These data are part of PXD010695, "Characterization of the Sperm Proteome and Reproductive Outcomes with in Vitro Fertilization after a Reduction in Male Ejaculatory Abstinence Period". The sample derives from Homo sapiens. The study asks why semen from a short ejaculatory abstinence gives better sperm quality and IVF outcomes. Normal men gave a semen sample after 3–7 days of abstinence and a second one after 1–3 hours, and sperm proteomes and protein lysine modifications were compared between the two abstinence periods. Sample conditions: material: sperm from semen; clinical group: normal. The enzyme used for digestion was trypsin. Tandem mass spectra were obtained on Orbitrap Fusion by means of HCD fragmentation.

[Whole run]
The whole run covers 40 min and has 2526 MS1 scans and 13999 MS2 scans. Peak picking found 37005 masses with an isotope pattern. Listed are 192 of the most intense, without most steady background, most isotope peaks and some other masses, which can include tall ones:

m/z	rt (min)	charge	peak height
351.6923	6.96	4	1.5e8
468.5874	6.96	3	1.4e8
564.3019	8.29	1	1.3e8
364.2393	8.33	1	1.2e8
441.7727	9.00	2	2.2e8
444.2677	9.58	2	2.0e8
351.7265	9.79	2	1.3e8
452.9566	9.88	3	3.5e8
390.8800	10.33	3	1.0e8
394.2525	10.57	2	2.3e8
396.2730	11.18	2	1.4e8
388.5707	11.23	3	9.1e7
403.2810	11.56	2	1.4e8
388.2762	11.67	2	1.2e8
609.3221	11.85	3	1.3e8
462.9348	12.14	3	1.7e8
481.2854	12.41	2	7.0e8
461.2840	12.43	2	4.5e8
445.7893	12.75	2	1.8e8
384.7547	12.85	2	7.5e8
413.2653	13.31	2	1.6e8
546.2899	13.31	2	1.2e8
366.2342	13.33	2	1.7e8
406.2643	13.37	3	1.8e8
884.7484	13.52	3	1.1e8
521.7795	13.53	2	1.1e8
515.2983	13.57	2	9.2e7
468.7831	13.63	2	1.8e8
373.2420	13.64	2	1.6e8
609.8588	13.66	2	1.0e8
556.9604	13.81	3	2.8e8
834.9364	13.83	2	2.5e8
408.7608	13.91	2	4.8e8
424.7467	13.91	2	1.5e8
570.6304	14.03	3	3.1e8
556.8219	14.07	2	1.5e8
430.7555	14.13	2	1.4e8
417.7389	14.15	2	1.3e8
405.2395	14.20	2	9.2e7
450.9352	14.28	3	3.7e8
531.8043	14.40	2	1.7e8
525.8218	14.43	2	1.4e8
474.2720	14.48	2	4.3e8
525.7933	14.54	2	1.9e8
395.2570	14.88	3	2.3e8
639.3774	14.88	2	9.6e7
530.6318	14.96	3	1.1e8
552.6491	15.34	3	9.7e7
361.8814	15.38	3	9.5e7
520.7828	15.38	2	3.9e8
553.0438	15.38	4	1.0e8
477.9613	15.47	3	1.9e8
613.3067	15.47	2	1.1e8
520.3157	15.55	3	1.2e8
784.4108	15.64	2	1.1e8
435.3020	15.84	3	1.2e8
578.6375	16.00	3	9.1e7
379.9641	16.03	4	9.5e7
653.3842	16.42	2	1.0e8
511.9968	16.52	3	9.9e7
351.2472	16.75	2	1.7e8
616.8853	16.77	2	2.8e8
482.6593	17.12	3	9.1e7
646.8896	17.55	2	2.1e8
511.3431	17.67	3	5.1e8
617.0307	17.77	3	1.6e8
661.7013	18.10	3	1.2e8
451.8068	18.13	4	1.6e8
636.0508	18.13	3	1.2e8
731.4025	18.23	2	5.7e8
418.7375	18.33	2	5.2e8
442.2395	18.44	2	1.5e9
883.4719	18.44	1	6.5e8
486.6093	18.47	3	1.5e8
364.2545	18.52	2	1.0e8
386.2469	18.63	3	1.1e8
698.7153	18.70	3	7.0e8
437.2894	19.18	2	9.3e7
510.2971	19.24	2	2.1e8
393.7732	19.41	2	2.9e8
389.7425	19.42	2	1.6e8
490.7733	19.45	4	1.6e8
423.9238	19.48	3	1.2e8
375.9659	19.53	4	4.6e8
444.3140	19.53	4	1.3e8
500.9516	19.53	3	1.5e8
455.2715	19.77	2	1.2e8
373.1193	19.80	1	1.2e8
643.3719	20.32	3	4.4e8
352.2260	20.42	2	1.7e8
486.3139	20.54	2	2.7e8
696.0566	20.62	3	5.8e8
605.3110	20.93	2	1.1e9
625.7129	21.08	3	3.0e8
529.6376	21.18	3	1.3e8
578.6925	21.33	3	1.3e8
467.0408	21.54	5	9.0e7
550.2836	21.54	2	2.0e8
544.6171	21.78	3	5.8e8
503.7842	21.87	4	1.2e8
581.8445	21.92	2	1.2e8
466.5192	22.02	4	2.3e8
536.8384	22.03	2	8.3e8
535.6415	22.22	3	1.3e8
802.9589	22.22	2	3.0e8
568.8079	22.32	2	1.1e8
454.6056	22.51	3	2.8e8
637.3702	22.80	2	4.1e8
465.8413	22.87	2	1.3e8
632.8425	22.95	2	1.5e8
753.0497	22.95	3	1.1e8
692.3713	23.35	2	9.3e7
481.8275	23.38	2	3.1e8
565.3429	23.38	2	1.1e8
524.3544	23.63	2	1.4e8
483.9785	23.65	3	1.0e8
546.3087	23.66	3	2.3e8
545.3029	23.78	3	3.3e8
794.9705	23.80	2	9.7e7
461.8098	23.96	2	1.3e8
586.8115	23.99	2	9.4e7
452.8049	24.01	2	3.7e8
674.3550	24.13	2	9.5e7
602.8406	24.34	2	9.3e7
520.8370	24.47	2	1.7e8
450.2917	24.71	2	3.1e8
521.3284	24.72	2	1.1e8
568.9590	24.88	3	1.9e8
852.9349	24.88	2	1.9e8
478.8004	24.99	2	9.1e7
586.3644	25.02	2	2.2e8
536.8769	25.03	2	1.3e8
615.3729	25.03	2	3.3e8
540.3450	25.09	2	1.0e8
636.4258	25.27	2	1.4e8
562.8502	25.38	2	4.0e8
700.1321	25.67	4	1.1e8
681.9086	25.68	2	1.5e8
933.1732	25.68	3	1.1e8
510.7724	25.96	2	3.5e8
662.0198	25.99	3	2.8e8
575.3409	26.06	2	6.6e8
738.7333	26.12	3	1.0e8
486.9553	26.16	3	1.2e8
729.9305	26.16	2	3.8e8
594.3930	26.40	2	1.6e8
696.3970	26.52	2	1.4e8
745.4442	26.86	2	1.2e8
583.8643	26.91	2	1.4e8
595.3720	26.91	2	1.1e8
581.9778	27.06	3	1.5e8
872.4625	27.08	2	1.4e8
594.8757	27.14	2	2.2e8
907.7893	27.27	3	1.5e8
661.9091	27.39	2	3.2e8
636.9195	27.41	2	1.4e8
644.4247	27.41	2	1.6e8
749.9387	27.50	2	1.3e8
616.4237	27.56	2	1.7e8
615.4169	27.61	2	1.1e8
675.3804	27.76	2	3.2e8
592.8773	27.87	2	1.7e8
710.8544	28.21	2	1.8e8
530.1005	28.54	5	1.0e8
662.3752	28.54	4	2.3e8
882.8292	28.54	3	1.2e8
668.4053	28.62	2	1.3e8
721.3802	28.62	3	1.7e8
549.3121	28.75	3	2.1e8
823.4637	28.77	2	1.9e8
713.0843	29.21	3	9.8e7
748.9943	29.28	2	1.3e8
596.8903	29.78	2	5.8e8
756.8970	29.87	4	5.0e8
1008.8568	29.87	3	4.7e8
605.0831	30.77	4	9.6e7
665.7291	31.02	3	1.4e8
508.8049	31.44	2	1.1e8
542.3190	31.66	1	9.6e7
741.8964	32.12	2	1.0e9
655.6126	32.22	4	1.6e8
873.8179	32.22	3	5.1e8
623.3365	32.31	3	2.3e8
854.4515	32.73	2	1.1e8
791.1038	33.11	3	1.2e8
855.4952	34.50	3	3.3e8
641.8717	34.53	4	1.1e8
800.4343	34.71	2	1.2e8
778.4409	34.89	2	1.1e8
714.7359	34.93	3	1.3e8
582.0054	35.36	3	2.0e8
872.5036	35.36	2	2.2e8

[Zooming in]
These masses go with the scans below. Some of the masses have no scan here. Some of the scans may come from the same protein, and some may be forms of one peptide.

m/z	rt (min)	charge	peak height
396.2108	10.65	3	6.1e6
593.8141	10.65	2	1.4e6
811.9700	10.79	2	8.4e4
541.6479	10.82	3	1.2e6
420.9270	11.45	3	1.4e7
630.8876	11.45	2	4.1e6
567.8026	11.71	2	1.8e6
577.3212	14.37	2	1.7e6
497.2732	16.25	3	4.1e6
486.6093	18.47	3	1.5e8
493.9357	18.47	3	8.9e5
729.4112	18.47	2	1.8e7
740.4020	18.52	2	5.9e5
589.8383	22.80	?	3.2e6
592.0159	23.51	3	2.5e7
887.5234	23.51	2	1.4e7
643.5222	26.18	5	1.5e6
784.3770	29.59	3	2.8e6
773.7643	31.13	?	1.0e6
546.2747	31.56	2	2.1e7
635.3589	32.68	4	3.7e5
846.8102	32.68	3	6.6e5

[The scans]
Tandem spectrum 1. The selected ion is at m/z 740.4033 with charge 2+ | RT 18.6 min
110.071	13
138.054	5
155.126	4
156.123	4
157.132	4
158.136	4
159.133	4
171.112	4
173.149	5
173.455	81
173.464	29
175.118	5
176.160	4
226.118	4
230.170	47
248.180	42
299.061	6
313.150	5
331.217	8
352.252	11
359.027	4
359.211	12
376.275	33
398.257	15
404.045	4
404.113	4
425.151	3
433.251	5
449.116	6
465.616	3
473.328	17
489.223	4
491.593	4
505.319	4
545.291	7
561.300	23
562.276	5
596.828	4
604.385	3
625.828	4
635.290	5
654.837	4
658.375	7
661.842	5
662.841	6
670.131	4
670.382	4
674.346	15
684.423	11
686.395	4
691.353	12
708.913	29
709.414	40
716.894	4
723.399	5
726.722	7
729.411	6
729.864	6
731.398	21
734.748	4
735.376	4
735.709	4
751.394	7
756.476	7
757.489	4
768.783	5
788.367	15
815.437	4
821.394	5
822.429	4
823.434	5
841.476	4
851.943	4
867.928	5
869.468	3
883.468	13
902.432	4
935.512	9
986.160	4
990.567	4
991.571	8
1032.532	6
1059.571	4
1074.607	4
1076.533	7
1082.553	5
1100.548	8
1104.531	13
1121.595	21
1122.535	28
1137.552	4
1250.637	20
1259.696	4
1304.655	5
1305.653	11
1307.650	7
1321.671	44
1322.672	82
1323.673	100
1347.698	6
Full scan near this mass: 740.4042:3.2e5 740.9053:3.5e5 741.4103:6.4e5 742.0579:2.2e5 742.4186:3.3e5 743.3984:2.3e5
Proposed peptides:
1. (+229.16)-EWIAHSEK(+229.16) + a sodium ion in place of a proton (+21.982 Da) (site open)	90%
Assignments: [(110.071, "imm. H"), (230.170, "cleaved tag"), (331.217, "a1"), (359.211, "b1"), (376.275, "y1"), (545.291, "b2"), (561.300, "y7++"), (658.375, "b3"), (729.411, "b4"), (731.398, "parent-H2O++"), (751.394, "y4"), (822.429, "y5"), (935.512, "y6"), (1076.533, "a7"), (1104.531, "b7"), (1121.595, "y7")]

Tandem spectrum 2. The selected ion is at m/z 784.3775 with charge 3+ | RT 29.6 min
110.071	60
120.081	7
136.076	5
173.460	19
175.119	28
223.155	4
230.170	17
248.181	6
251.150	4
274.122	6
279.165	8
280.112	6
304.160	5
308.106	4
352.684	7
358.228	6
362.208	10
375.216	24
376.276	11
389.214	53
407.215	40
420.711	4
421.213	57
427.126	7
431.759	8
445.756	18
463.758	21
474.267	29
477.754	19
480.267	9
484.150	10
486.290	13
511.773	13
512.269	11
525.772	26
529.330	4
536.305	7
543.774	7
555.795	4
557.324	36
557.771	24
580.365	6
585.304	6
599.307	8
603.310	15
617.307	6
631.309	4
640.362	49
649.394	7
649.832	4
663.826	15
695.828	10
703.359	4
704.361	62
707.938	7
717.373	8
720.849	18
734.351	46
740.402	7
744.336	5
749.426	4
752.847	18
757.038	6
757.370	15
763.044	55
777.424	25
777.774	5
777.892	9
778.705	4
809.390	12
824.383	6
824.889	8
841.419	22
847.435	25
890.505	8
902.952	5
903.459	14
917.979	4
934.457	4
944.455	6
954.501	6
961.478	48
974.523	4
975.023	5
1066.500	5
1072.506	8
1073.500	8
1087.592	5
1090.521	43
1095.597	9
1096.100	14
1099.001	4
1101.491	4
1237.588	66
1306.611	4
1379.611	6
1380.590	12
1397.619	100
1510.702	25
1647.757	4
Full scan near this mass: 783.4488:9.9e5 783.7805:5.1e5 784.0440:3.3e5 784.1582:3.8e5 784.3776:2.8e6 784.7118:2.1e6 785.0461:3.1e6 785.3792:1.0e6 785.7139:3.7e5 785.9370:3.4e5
Proposed peptides:
1. (+229.16)-QQAM(+15.99)HLC(+57.02)FENLMEGIER	99%
Assignments: [(110.071, "imm. H"), (120.081, "imm. F"), (175.119, "y1"), (223.155, "int(HL-CO)"), (230.170, "cleaved tag"), (251.150, "int(HL)"), (274.122, "int(LC(+57.02))"), (280.112, "int(C(+57.02)F-CO)"), (304.160, "y2"), (308.106, "int(C(+57.02)F)"), (358.228, "b1"), (421.213, "b5++"), (474.267, "y4"), (477.754, "b6++"), (486.290, "b2"), (529.330, "a3"), (557.324, "b3"), (557.771, "b7++"), (585.304, "y5-H2O"), (603.310, "y5"), (631.309, "b8++"), (640.362, "b4-CH4SO"), (695.828, "b9++"), (704.361, "b4"), (734.351, "y6"), (744.336, "b10-NH3++"), (752.847, "b10++"), (763.044, "parent-CH4SO+++"), (777.424, "b5-CH4SO"), (778.705, "parent-NH3+++"), (809.390, "b11++"), (824.383, "y13++"), (824.889, "y13++ isotope"), (841.419, "b5"), (847.435, "y7"), (890.505, "b6-CH4SO"), (944.455, "y8-NH3"), (954.501, "b6"), (961.478, "y8"), (1072.506, "y9-H2O"), (1073.500, "y9-NH3"), (1090.521, "y9"), (1237.588, "y10"), (1379.611, "y11-H2O"), (1380.590, "y11-NH3"), (1397.619, "y11"), (1510.702, "y12"), (1647.757, "y13")]

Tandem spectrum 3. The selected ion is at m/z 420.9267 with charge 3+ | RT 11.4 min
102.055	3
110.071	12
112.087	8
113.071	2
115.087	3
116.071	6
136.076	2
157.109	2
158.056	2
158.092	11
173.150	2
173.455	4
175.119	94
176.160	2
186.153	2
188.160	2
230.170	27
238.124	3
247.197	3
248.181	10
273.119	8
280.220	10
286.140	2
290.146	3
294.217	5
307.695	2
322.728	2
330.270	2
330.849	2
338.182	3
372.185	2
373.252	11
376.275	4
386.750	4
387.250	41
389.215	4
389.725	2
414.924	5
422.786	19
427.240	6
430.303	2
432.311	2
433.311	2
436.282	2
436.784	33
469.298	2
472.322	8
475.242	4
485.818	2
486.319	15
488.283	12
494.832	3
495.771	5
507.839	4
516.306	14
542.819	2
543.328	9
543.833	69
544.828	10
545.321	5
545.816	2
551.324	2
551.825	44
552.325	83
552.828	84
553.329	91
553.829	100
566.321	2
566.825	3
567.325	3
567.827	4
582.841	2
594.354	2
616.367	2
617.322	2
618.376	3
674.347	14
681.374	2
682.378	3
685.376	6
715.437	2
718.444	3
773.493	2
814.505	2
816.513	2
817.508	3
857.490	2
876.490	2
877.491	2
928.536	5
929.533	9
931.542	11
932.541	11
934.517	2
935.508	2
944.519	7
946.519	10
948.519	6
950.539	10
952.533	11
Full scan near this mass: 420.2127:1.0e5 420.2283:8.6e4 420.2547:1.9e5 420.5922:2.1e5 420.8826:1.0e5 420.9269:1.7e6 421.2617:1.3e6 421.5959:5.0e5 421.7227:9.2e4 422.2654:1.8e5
Proposed peptides:
1. (+229.16)-K(+229.16)GEVVDR	99%
Assignments: [(102.055, "imm. E"), (112.087, "imm. R-NH3"), (157.109, "y1-H2O"), (158.092, "y1-NH3"), (175.119, "y1"), (230.170, "cleaved tag"), (273.119, "y2-NH3"), (286.140, "int(GEV)"), (290.146, "y2"), (294.217, "b1++"), (322.728, "b2++"), (372.185, "y3-NH3"), (387.250, "b3++"), (389.215, "y3"), (414.924, "parent-H2O+++"), (436.784, "b4++"), (486.319, "b5++"), (488.283, "y4"), (543.833, "b6++"), (617.322, "y5"), (674.347, "y6"), (773.493, "b3")]

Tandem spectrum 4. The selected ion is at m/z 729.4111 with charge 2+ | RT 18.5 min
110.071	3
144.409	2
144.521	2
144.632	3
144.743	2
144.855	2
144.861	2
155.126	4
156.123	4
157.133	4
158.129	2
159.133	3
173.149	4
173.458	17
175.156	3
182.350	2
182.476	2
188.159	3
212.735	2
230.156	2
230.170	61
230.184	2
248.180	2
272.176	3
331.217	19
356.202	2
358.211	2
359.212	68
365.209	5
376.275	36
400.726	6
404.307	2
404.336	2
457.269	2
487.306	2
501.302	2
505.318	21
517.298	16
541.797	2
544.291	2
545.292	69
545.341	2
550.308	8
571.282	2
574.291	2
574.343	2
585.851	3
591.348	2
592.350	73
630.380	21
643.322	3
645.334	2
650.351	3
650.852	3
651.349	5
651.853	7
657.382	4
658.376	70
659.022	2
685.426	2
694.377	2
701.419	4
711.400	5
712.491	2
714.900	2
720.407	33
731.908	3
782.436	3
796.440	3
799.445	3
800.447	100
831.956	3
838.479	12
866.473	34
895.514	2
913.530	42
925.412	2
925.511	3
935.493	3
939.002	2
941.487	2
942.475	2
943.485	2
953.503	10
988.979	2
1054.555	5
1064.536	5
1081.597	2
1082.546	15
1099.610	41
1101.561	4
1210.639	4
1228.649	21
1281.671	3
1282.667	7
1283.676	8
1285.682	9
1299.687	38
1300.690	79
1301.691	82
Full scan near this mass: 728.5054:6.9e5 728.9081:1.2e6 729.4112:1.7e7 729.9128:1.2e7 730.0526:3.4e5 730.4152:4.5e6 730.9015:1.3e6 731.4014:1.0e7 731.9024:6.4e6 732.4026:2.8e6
Against scan 1, the neutral mass is about 21.98 Da lighter. The peaks in common include scan 1's b1, b2, b3 and y1. Shifted by that mass, divided by the ion's charge: scan 1's b7 to 1082.546, y5 to 800.447, y6 to 913.530, y7 to 1099.610, y7++ to 550.308.
Proposed peptides:
1. (+229.16)-EWIAHSEK(+229.16)	99%
Assignments: [(110.071, "imm. H"), (230.170, "cleaved tag"), (331.217, "a1"), (356.202, "y4-H2O++"), (359.212, "b1"), (365.209, "y4++"), (376.275, "y1"), (400.726, "y5++"), (457.269, "y6++"), (487.306, "y2-H2O"), (505.318, "y2"), (517.298, "a2"), (541.797, "y7-NH3++"), (545.292, "b2"), (550.308, "y7++"), (574.343, "y3-H2O"), (592.350, "y3"), (630.380, "a3"), (658.376, "b3"), (711.400, "b4-H2O"), (720.407, "parent-H2O++"), (782.436, "y5-H2O"), (800.447, "y5"), (838.479, "a5"), (866.473, "b5"), (895.514, "y6-H2O"), (913.530, "y6"), (925.511, "a6"), (935.493, "b6-H2O"), (953.503, "b6"), (1054.555, "a7"), (1064.536, "b7-H2O"), (1081.597, "y7-H2O"), (1082.546, "b7"), (1099.610, "y7")]

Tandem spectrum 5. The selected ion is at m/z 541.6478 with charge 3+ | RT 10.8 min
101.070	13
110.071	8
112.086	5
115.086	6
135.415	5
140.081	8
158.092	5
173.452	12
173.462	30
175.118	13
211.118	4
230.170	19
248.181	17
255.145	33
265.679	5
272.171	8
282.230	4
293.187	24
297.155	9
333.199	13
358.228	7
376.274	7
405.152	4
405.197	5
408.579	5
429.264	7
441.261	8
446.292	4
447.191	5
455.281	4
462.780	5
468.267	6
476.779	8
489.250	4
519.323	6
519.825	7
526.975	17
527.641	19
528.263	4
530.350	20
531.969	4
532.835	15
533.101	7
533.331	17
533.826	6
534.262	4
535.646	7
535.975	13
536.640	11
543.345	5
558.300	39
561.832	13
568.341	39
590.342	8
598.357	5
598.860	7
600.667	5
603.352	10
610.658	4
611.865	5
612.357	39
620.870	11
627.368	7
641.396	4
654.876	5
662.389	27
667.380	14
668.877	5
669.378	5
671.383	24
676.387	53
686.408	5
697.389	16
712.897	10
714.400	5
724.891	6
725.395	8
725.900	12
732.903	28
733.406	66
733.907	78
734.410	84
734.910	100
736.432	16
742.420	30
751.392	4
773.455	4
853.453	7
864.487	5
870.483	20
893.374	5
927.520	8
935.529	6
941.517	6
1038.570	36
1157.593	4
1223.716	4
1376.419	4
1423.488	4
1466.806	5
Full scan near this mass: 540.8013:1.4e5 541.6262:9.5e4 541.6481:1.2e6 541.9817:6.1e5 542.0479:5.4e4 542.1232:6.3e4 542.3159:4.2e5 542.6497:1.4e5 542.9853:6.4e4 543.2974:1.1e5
Proposed peptides:
1. (+229.16)-GAARPAQAIGTQPR	99%
Assignments: [(101.070, "imm. Q"), (112.086, "imm. R-NH3"), (158.092, "y1-NH3"), (175.118, "y1"), (230.170, "cleaved tag"), (255.145, "y2-NH3"), (272.171, "y2"), (293.187, "b4++"), (297.155, "int(PAQ)"), (333.199, "b5-NH3++"), (358.228, "b2"), (429.264, "b3"), (441.261, "b7++"), (468.267, "b8-NH3++"), (476.779, "b8++"), (535.646, "parent-H2O+++"), (535.975, "parent-NH3+++"), (558.300, "y5"), (561.832, "b10++"), (568.341, "b4-NH3"), (603.352, "b11-H2O++"), (612.357, "b11++"), (667.380, "b12-H2O++"), (668.877, "y13++"), (669.378, "y13++ isotope"), (671.383, "y6"), (676.387, "b12++"), (725.395, "y7-NH3"), (736.432, "b6-NH3"), (742.420, "y7"), (853.453, "y8-NH3"), (864.487, "b7-NH3"), (870.483, "y8"), (935.529, "b8-NH3"), (941.517, "y9"), (1038.570, "y10"), (1223.716, "b11")]

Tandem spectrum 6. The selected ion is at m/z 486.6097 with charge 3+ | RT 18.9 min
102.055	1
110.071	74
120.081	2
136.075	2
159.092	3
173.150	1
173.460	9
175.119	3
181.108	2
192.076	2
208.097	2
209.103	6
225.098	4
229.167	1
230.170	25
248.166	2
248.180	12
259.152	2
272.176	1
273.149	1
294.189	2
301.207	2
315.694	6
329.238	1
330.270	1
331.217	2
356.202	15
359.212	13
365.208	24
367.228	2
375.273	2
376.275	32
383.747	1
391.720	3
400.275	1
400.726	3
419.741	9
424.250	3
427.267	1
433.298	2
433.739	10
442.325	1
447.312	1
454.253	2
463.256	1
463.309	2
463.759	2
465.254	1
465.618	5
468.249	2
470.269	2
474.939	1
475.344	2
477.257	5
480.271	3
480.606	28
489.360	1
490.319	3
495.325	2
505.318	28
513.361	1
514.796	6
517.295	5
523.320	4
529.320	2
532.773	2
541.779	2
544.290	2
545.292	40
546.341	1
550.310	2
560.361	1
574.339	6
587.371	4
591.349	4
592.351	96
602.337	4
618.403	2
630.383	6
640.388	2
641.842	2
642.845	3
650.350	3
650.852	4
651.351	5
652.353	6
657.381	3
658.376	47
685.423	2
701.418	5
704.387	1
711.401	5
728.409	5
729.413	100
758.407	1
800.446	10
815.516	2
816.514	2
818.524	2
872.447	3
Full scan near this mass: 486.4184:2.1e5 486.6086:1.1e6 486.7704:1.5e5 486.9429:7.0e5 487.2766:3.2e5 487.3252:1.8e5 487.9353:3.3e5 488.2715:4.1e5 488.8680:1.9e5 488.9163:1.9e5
Same neutral mass as scan 4, at another charge and at about the same time. The peaks in common include that scan's b3, y1, y2, y3, y4++, y5, y5++ and y7++.
Proposed peptides:
1. (+229.16)-EWIAHSEK(+229.16)	99%
Assignments: [(102.055, "imm. E"), (110.071, "imm. H"), (159.092, "imm. W"), (181.108, "int(AH-CO)"), (209.103, "int(AH)"), (225.098, "int(HS)"), (230.170, "cleaved tag"), (331.217, "a1"), (356.202, "y4-H2O++"), (359.212, "b1"), (365.208, "y4++"), (376.275, "y1"), (391.720, "y5-H2O++"), (400.726, "y5++"), (433.739, "b5++"), (468.249, "b6-H2O++"), (477.257, "b6++"), (480.606, "parent-H2O+++"), (505.318, "y2"), (517.295, "a2"), (532.773, "b7-H2O++"), (541.779, "b7++"), (545.292, "b2"), (550.310, "y7++"), (574.339, "y3-H2O"), (592.351, "y3"), (630.383, "a3"), (658.376, "b3"), (701.418, "a4"), (711.401, "b4-H2O"), (729.413, "b4"), (800.446, "y5")]

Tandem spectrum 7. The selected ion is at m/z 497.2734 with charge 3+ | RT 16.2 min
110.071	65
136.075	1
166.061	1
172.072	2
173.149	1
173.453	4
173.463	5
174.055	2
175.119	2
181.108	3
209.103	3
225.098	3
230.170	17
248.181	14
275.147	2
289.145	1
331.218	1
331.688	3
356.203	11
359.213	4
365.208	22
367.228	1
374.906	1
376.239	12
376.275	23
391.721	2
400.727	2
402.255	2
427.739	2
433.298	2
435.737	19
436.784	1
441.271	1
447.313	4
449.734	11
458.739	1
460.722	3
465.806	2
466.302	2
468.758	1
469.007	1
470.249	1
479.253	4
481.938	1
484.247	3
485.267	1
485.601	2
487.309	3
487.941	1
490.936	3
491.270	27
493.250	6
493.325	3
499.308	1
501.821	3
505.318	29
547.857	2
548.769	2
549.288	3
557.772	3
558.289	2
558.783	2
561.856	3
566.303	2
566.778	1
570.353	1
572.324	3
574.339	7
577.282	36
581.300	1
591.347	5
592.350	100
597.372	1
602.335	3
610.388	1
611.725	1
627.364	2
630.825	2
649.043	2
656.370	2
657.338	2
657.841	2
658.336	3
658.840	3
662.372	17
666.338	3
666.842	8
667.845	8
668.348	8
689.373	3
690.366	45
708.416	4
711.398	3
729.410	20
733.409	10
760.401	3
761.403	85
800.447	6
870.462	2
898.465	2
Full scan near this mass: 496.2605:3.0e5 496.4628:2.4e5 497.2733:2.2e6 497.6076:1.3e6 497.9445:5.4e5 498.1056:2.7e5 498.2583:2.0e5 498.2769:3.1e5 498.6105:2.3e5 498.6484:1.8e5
Relative to scan 4, this peptide measures about 31.99 Da heavier. Recurring here: that scan's b1, y1, y2, y3, y4++, y5 and y5++. Moved by the same mass, divided by the ion's charge: scan 4's b2 to 577.282, b3 to 690.366, b5 to 898.465, y7++ to 566.303.
Proposed peptides:
1. (+229.16)-EW(+31.99)IAHSEK(+229.16)	90%
Assignments: [(110.071, "imm. H"), (181.108, "int(AH-CO)"), (209.103, "int(AH)"), (225.098, "int(HS)"), (230.170, "cleaved tag"), (331.218, "a1"), (356.203, "y4-H2O++"), (359.213, "b1"), (365.208, "y4++"), (376.275, "y1"), (391.721, "y5-H2O++"), (400.727, "y5++"), (449.734, "b5++"), (484.247, "b6-H2O++"), (487.309, "y2-H2O"), (491.270, "parent-H2O+++"), (493.250, "b6++"), (505.318, "y2"), (548.769, "b7-H2O++"), (549.288, "a2"), (557.772, "b7++"), (566.303, "y7++"), (574.339, "y3-H2O"), (577.282, "b2"), (592.350, "y3"), (662.372, "a3"), (690.366, "b3"), (711.398, "y4-H2O"), (729.410, "y4"), (733.409, "a4"), (761.403, "b4"), (800.447, "y5"), (870.462, "a5"), (898.465, "b5")]

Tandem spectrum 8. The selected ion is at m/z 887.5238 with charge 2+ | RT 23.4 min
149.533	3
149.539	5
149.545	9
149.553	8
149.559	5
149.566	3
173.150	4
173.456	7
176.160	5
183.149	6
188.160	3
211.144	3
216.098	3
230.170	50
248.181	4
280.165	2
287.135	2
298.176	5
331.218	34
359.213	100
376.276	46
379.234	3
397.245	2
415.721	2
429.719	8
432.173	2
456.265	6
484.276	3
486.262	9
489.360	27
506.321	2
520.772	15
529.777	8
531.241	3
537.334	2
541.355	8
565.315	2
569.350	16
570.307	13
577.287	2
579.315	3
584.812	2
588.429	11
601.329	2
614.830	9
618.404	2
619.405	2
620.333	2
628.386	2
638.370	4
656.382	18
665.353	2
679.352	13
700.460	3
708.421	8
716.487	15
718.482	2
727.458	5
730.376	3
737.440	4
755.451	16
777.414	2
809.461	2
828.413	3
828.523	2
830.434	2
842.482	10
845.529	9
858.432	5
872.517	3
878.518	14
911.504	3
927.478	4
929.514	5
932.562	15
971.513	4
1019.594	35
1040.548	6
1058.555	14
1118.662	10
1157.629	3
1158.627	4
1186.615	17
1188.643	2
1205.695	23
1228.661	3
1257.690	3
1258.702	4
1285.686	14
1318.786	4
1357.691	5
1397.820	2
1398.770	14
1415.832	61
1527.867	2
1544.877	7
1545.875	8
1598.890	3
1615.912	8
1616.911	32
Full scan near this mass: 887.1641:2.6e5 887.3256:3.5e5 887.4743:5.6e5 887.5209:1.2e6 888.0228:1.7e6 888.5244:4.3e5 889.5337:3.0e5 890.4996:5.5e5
Proposed peptides:
1. (+229.16)-EPISVSSEQVLK(+229.16)	99%
Assignments: [(183.149, "int(PI-CO)"), (211.144, "int(PI)"), (230.170, "cleaved tag"), (280.165, "int(PIS-H2O)"), (298.176, "int(PIS)"), (331.218, "a1"), (359.213, "b1"), (376.276, "y1"), (397.245, "int(PISV)"), (432.173, "int(SSEQ)"), (456.265, "b2"), (484.276, "int(PISVS)"), (489.360, "y2"), (541.355, "a3"), (569.350, "b3"), (588.429, "y3"), (628.386, "a4"), (638.370, "b4-H2O"), (656.382, "b4"), (708.421, "y11++"), (716.487, "y4"), (727.458, "a5"), (737.440, "b5-H2O"), (755.451, "b5"), (842.482, "b6"), (845.529, "y5"), (878.518, "parent-H2O++"), (911.504, "b7-H2O"), (929.514, "b7"), (932.562, "y6"), (1019.594, "y7"), (1040.548, "b8-H2O"), (1058.555, "b8"), (1118.662, "y8"), (1158.627, "a9"), (1186.615, "b9"), (1205.695, "y9"), (1257.690, "a10"), (1285.686, "b10"), (1318.786, "y10"), (1397.820, "y11-H2O"), (1398.770, "b11"), (1415.832, "y11")]

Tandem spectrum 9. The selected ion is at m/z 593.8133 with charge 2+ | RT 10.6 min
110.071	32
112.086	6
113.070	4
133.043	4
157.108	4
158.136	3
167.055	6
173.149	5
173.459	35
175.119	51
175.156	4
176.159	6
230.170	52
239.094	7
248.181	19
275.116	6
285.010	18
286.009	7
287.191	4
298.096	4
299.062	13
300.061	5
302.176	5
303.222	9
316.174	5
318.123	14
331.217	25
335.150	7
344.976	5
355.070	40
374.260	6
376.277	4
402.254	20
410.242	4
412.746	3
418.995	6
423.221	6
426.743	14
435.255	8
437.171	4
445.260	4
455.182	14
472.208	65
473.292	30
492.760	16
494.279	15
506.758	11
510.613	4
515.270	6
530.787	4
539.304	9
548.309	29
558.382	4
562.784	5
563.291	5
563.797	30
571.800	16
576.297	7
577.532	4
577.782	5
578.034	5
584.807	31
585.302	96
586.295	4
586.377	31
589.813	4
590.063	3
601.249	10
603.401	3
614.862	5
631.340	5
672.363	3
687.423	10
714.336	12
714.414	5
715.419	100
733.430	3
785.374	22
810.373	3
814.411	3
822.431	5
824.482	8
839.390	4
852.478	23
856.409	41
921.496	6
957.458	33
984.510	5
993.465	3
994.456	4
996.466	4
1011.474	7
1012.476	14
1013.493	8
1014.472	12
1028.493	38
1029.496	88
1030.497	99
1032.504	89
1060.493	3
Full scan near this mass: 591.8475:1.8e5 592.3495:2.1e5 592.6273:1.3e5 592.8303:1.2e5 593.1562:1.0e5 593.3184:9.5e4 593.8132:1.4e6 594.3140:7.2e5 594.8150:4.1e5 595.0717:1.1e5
Proposed peptides:
1. (+229.16)-TAALEHC(+57.02)R	99%
Assignments: [(110.071, "imm. H"), (112.086, "imm. R-NH3"), (133.043, "imm. C(cam)"), (157.108, "y1-H2O"), (175.119, "y1"), (230.170, "cleaved tag"), (298.096, "int(HC(+57.02))"), (303.222, "a1"), (318.123, "y2-NH3"), (331.217, "b1"), (335.150, "y2"), (374.260, "a2"), (402.254, "b2"), (426.743, "b6++"), (455.182, "y3-NH3"), (472.208, "y3"), (473.292, "b3"), (506.758, "b7++"), (558.382, "a4"), (584.807, "parent-H2O++"), (585.302, "parent-NH3++"), (586.377, "b4"), (601.249, "y4"), (687.423, "a5"), (714.336, "y5"), (715.419, "b5"), (785.374, "y6"), (824.482, "a6"), (839.390, "y7-NH3"), (852.478, "b6"), (856.409, "y7")]

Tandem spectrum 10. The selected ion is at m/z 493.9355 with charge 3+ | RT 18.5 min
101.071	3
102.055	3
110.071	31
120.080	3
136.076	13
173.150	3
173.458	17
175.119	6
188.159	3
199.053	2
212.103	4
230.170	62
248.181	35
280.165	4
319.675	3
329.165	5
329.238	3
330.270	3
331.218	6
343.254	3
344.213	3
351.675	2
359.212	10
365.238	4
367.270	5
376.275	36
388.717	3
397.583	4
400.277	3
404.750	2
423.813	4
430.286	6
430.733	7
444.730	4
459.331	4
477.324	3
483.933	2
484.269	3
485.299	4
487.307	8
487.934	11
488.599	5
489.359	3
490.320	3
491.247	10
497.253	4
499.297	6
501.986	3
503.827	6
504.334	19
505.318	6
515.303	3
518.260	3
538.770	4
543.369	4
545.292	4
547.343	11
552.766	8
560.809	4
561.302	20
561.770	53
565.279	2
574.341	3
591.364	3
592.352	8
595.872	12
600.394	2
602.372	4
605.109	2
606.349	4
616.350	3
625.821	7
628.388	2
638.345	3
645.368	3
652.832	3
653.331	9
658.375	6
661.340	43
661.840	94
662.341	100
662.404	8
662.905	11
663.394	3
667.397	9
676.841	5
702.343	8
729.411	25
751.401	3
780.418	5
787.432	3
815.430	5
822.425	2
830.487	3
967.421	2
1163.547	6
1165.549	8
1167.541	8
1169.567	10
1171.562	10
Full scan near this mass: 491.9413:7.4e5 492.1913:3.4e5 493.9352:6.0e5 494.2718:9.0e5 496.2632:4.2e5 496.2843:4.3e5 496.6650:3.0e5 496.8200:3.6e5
The same neutral mass and time as scan 1, whose b2, b3, b4, y4, y5 and y7++ are here too. So it is probably the same peptide, though this scan can't settle it alone.
Proposed peptides: unassigned

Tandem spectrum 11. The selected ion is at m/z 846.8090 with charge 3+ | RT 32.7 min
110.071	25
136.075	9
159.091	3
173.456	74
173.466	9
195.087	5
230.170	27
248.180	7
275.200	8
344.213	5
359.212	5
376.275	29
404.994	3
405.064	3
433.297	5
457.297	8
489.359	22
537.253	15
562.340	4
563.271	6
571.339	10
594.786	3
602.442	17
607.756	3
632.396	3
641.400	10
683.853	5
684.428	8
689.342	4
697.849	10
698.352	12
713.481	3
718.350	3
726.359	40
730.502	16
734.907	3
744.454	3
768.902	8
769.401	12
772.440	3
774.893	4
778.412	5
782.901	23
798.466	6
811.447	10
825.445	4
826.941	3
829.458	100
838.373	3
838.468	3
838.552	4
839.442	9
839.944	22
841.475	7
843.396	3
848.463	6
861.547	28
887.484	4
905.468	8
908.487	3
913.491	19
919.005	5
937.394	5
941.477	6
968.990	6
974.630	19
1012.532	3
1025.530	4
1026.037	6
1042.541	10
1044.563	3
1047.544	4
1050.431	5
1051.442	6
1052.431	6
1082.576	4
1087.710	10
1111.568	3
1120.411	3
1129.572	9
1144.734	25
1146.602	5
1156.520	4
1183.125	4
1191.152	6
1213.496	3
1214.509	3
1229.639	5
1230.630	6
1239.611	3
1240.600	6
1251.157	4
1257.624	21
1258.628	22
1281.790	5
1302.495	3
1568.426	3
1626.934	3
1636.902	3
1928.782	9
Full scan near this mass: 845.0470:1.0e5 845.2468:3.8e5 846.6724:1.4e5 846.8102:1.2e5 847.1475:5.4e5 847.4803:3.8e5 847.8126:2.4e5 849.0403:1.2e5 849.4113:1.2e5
Proposed peptides:
1. (+229.16)-NLNLNDESQHGLLMQLLK(+229.16)	99%
Assignments: [(110.071, "imm. H"), (195.087, "int(HG)"), (230.170, "cleaved tag"), (344.213, "b1"), (376.275, "y1"), (457.297, "b2"), (489.359, "y2"), (571.339, "b3"), (602.442, "y3"), (641.400, "y9++"), (684.428, "b4"), (697.849, "b10++"), (698.352, "b10++ isotope"), (713.481, "y4-NH3"), (726.359, "b11++"), (730.502, "y4"), (782.901, "b12++"), (798.466, "b5"), (839.442, "b13++"), (861.547, "y5"), (913.491, "b6"), (919.005, "y14-H2O++"), (968.990, "b15++"), (974.630, "y6"), (1025.530, "b16++"), (1026.037, "b16++ isotope"), (1042.541, "b7"), (1087.710, "y7"), (1111.568, "b8-H2O"), (1129.572, "b8"), (1144.734, "y8"), (1229.639, "a9"), (1239.611, "b9-H2O"), (1240.600, "b9-NH3"), (1257.624, "b9"), (1258.628, "b9 isotope"), (1281.790, "y9")]

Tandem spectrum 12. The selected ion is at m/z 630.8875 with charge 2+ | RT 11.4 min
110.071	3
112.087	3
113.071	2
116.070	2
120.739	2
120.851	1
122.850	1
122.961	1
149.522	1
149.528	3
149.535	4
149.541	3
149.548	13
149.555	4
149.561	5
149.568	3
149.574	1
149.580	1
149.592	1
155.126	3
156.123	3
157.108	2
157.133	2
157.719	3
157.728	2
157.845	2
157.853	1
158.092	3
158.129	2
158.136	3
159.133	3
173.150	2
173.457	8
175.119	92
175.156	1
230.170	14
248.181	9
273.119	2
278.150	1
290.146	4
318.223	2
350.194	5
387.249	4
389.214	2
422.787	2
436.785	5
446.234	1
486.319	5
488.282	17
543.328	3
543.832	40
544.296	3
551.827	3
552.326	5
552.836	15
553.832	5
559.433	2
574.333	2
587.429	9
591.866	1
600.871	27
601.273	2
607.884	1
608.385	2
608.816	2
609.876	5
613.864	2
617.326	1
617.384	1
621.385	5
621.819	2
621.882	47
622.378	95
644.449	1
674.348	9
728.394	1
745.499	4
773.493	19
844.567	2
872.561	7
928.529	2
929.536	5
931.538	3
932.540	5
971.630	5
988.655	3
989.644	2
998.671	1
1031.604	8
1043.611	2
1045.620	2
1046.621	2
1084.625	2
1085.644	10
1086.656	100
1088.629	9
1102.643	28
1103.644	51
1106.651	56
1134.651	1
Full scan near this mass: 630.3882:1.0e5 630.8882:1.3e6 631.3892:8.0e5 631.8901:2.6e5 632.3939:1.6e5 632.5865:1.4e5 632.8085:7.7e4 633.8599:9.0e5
Same neutral mass as scan 3, in a different charge state and at about the same time. The peaks in common include scan 3's b5++, b6++, y1, y2, y3, y4, y5 and y6.
Proposed peptides:
1. (+229.16)-K(+229.16)GEVVDR	99%
Assignments: [(112.087, "imm. R-NH3"), (157.108, "y1-H2O"), (158.092, "y1-NH3"), (175.119, "y1"), (230.170, "cleaved tag"), (273.119, "y2-NH3"), (290.146, "y2"), (389.214, "y3"), (436.785, "b4++"), (486.319, "b5++"), (488.282, "y4"), (543.832, "b6++"), (559.433, "a1"), (587.429, "b1"), (617.326, "y5"), (621.882, "parent-H2O++"), (622.378, "parent-NH3++"), (644.449, "b2"), (674.348, "y6"), (745.499, "a3"), (773.493, "b3"), (844.567, "a4"), (872.561, "b4"), (971.630, "b5"), (1086.656, "b6")]

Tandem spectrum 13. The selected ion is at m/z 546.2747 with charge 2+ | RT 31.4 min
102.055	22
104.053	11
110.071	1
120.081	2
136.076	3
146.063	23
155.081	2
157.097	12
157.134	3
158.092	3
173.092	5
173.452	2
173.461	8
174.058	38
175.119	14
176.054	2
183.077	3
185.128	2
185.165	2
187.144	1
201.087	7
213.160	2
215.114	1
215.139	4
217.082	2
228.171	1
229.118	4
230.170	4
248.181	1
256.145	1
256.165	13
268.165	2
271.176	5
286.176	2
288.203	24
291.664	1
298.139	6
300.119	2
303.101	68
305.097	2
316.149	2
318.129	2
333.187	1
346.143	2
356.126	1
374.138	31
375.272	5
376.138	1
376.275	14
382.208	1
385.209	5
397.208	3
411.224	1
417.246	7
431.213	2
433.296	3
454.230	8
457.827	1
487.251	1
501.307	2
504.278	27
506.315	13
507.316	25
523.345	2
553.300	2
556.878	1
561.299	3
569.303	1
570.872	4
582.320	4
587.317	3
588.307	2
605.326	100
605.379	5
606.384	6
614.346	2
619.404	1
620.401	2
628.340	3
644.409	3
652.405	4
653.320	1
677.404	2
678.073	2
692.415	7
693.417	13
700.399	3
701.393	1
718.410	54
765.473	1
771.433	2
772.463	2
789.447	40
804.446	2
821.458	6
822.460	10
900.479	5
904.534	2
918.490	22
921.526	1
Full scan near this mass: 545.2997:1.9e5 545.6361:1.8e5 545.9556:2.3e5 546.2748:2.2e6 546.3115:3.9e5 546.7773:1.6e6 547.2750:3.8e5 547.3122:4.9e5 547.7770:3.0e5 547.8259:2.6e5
Proposed peptides:
1. (+42.01)-MEANMPK(+229.16)	80%
2. something else	20%
Assignments: [(102.055, "imm. E"), (104.053, "imm. M"), (146.063, "a1"), (174.058, "b1"), (230.170, "cleaved tag"), (303.101, "b2"), (346.143, "a3"), (356.126, "b3-H2O"), (374.138, "b3"), (376.275, "y1"), (700.399, "y4-H2O"), (718.410, "y4"), (789.447, "y5"), (900.479, "y6-H2O"), (918.490, "y6")]

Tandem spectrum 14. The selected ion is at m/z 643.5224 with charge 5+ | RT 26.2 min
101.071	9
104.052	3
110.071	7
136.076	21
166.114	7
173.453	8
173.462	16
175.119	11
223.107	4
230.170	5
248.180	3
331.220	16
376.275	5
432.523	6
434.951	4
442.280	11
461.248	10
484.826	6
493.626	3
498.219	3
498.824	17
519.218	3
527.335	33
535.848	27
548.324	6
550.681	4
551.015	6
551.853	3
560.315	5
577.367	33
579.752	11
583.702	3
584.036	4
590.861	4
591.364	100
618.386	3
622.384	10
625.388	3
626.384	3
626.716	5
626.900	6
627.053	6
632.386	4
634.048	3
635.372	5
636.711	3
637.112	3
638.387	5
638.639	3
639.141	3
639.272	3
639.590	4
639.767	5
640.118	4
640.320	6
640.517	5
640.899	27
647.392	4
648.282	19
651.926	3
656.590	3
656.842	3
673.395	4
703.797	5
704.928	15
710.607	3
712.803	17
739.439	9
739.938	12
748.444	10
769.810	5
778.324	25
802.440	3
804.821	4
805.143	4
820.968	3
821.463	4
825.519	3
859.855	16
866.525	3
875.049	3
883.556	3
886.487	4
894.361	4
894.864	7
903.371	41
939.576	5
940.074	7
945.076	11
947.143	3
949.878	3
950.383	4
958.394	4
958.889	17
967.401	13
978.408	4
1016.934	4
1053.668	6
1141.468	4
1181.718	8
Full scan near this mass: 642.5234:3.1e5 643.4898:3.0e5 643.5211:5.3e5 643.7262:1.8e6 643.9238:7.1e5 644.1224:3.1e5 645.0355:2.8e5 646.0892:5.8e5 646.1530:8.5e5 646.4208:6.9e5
Proposed peptides:
1. (+229.16)-IRPISSIGQVQSYMEHYC(+57.02)NSSTDRR	99%
Assignments: [(101.071, "imm. Q"), (104.052, "imm. M"), (110.071, "imm. H"), (136.076, "imm. Y"), (166.114, "y2++"), (175.119, "y1"), (230.170, "cleaved tag"), (331.220, "y2"), (432.523, "y10+++"), (442.280, "b6++"), (498.219, "y8++"), (498.824, "b7++"), (519.218, "y12+++"), (527.335, "b8++"), (579.752, "y9++"), (591.364, "b9++"), (632.386, "b10-NH3++"), (639.272, "y10-H2O++"), (639.767, "y10-NH3++"), (640.118, "parent-NH3^5"), (640.320, "parent-NH3^5 isotope"), (640.517, "parent-NH3^5 2nd isotope"), (640.899, "b10++"), (648.282, "y10++"), (703.797, "y11-H2O++"), (704.928, "b11++"), (712.803, "y11++"), (739.439, "b12-H2O++"), (739.938, "b12-NH3++"), (748.444, "b12++"), (769.810, "y12-NH3++"), (778.324, "y12++"), (820.968, "b13-H2O++"), (821.463, "b13-NH3++"), (859.855, "y13++"), (866.525, "b6-NH3"), (883.556, "b6"), (886.487, "b14-H2O++"), (894.361, "y14-H2O++"), (894.864, "y14-NH3++"), (903.371, "y14++"), (958.394, "y15-H2O++"), (958.889, "y15-NH3++"), (967.401, "y15++"), (978.408, "y8-NH3"), (1016.934, "y16++"), (1053.668, "b8"), (1141.468, "y9-NH3"), (1181.718, "b9")]

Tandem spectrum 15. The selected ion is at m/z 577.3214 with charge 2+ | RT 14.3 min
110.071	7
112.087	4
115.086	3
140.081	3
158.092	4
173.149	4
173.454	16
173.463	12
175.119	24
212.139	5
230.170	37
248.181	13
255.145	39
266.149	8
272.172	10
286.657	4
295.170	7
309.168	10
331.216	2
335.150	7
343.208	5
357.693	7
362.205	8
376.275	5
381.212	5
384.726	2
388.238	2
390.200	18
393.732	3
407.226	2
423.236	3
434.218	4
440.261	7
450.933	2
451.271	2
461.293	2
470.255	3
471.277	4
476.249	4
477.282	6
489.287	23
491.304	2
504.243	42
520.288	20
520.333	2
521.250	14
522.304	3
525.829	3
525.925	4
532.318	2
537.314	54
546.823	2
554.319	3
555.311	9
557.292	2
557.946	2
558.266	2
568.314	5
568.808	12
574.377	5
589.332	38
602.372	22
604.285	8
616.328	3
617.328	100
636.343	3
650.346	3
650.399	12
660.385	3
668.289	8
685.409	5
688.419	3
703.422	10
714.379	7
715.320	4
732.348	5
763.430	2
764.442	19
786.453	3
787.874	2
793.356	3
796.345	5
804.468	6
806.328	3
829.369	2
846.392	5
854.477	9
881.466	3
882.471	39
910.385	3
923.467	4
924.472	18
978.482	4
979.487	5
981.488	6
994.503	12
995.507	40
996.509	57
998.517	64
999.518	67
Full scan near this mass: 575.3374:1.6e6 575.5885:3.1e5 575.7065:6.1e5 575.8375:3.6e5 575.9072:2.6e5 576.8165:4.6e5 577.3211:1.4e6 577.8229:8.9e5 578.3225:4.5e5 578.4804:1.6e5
Proposed peptides:
1. (+229.16)-C(+57.02)NIPPAPR	99%
Assignments: [(112.087, "imm. R-NH3"), (158.092, "y1-NH3"), (175.119, "y1"), (230.170, "cleaved tag"), (255.145, "y2-NH3"), (266.149, "int(PPA)"), (272.172, "y2"), (343.208, "y3"), (362.205, "a1"), (390.200, "b1"), (423.236, "y4-NH3"), (440.261, "y4"), (476.249, "a2"), (504.243, "b2"), (520.288, "y5-NH3"), (537.314, "y5"), (568.314, "parent-H2O++"), (568.808, "parent-NH3++"), (589.332, "a3"), (617.328, "b3"), (650.399, "y6"), (714.379, "b4"), (764.442, "y7"), (854.477, "a6"), (882.471, "b6")]

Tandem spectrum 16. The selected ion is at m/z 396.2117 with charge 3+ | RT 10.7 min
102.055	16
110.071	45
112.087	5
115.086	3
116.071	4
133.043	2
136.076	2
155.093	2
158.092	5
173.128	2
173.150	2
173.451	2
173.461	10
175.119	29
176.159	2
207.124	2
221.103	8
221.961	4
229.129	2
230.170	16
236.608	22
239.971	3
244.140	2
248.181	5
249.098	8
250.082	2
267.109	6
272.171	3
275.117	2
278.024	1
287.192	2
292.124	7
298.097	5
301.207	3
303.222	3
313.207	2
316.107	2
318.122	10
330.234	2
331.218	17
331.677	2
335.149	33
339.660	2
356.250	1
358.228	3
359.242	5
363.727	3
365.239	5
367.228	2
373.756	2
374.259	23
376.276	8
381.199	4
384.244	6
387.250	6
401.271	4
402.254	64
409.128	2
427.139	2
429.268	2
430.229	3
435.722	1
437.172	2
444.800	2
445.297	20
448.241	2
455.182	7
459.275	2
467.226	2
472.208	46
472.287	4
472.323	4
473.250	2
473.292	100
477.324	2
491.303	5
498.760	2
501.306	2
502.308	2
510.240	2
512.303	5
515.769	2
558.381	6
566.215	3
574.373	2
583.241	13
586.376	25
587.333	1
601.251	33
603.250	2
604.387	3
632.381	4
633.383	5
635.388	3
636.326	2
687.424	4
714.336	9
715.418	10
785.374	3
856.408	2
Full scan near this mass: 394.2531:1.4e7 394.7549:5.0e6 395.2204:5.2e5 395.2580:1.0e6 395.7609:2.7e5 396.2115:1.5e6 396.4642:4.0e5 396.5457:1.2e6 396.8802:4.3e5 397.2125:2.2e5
Same neutral mass as scan 9, in a different charge state and at about the same time. Recurring here: that scan's b5, y1, y2, y3, y4, y5, y6 and y7.
Proposed peptides:
1. (+229.16)-TAALEHC(+57.02)R	99%
Assignments: [(102.055, "imm. E"), (110.071, "imm. H"), (112.087, "imm. R-NH3"), (133.043, "imm. C(cam)"), (158.092, "y1-NH3"), (175.119, "y1"), (230.170, "cleaved tag"), (236.608, "y3++"), (249.098, "int(EH-H2O)"), (267.109, "int(EH)"), (292.124, "y4-H2O++"), (298.097, "int(HC(+57.02))"), (303.222, "a1"), (318.122, "y2-NH3"), (331.218, "b1"), (335.149, "y2"), (374.259, "a2"), (384.244, "b2-H2O"), (402.254, "b2"), (409.128, "int(EHC(+57.02)-H2O)"), (427.139, "int(EHC(+57.02))"), (445.297, "a3"), (455.182, "y3-NH3"), (472.208, "y3"), (473.292, "b3"), (558.381, "a4"), (583.241, "y4-H2O"), (586.376, "b4"), (601.251, "y4"), (687.424, "a5"), (714.336, "y5"), (715.418, "b5"), (785.374, "y6"), (856.408, "y7")]

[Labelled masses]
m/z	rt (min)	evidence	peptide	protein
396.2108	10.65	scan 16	(+229.16)-TAALEHC(+57.02)R	SPACA9
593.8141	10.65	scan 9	(+229.16)-TAALEHC(+57.02)R	SPACA9
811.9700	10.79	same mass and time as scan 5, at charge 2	(+229.16)-GAARPAQAIGTQPR	SPACA9
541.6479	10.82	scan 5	(+229.16)-GAARPAQAIGTQPR	SPACA9
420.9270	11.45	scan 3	(+229.16)-K(+229.16)GEVVDR	CUL3
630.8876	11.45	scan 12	(+229.16)-K(+229.16)GEVVDR	CUL3
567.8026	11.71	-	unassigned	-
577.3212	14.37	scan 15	(+229.16)-C(+57.02)NIPPAPR	CUL3
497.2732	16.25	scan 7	(+229.16)-EW(+31.99)IAHSEK(+229.16)	SPACA9
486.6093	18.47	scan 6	(+229.16)-EWIAHSEK(+229.16)	SPACA9
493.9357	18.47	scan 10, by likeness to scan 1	(+229.16)-EWIAHSEK(+229.16) plus a sodium ion in place of a proton (+21.982 Da), site not determined	SPACA9
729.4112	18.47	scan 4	(+229.16)-EWIAHSEK(+229.16)	SPACA9
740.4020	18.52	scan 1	(+229.16)-EWIAHSEK(+229.16), carrying a sodium ion in place of a proton (+21.982 Da) at an undetermined site	SPACA9
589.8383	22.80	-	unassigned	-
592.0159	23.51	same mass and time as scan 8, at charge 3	(+229.16)-EPISVSSEQVLK(+229.16)	CA2
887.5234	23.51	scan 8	(+229.16)-EPISVSSEQVLK(+229.16)	CA2
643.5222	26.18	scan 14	(+229.16)-IRPISSIGQVQSYMEHYC(+57.02)NSSTDRR	SPACA9
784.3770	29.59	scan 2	(+229.16)-QQAM(+15.99)HLC(+57.02)FENLMEGIER	XPO7
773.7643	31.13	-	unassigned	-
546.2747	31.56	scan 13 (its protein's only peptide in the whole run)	(+42.01)-MEANMPK(+229.16) (uncertain)	DNAJC27, if the peptide is right (rests on one peptide)
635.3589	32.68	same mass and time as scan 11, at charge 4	(+229.16)-NLNLNDESQHGLLMQLLK(+229.16)	XPO7
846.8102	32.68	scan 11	(+229.16)-NLNLNDESQHGLLMQLLK(+229.16)	XPO7

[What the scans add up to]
- Scans 1, 4, 5, 6, 7, 9, 14 and 16: 4 peptides of Sperm acrosome-associated protein 9 (SPACA9, Q96E40). These scans cover residues 26-33, 40-64, 150-157 and 178-191 of its 222 residues.
- Scans 2 and 11: 2 peptides of Exportin-7 (XPO7, Q9UIA9). These scans cover residues 204-221 and 1032-1048 of its 1087 residues.
- Scans 3, 12 and 15: 2 peptides of Cullin-3 (CUL3, Q13618). These scans cover residues 174-180 and 522-529 of its 768 residues.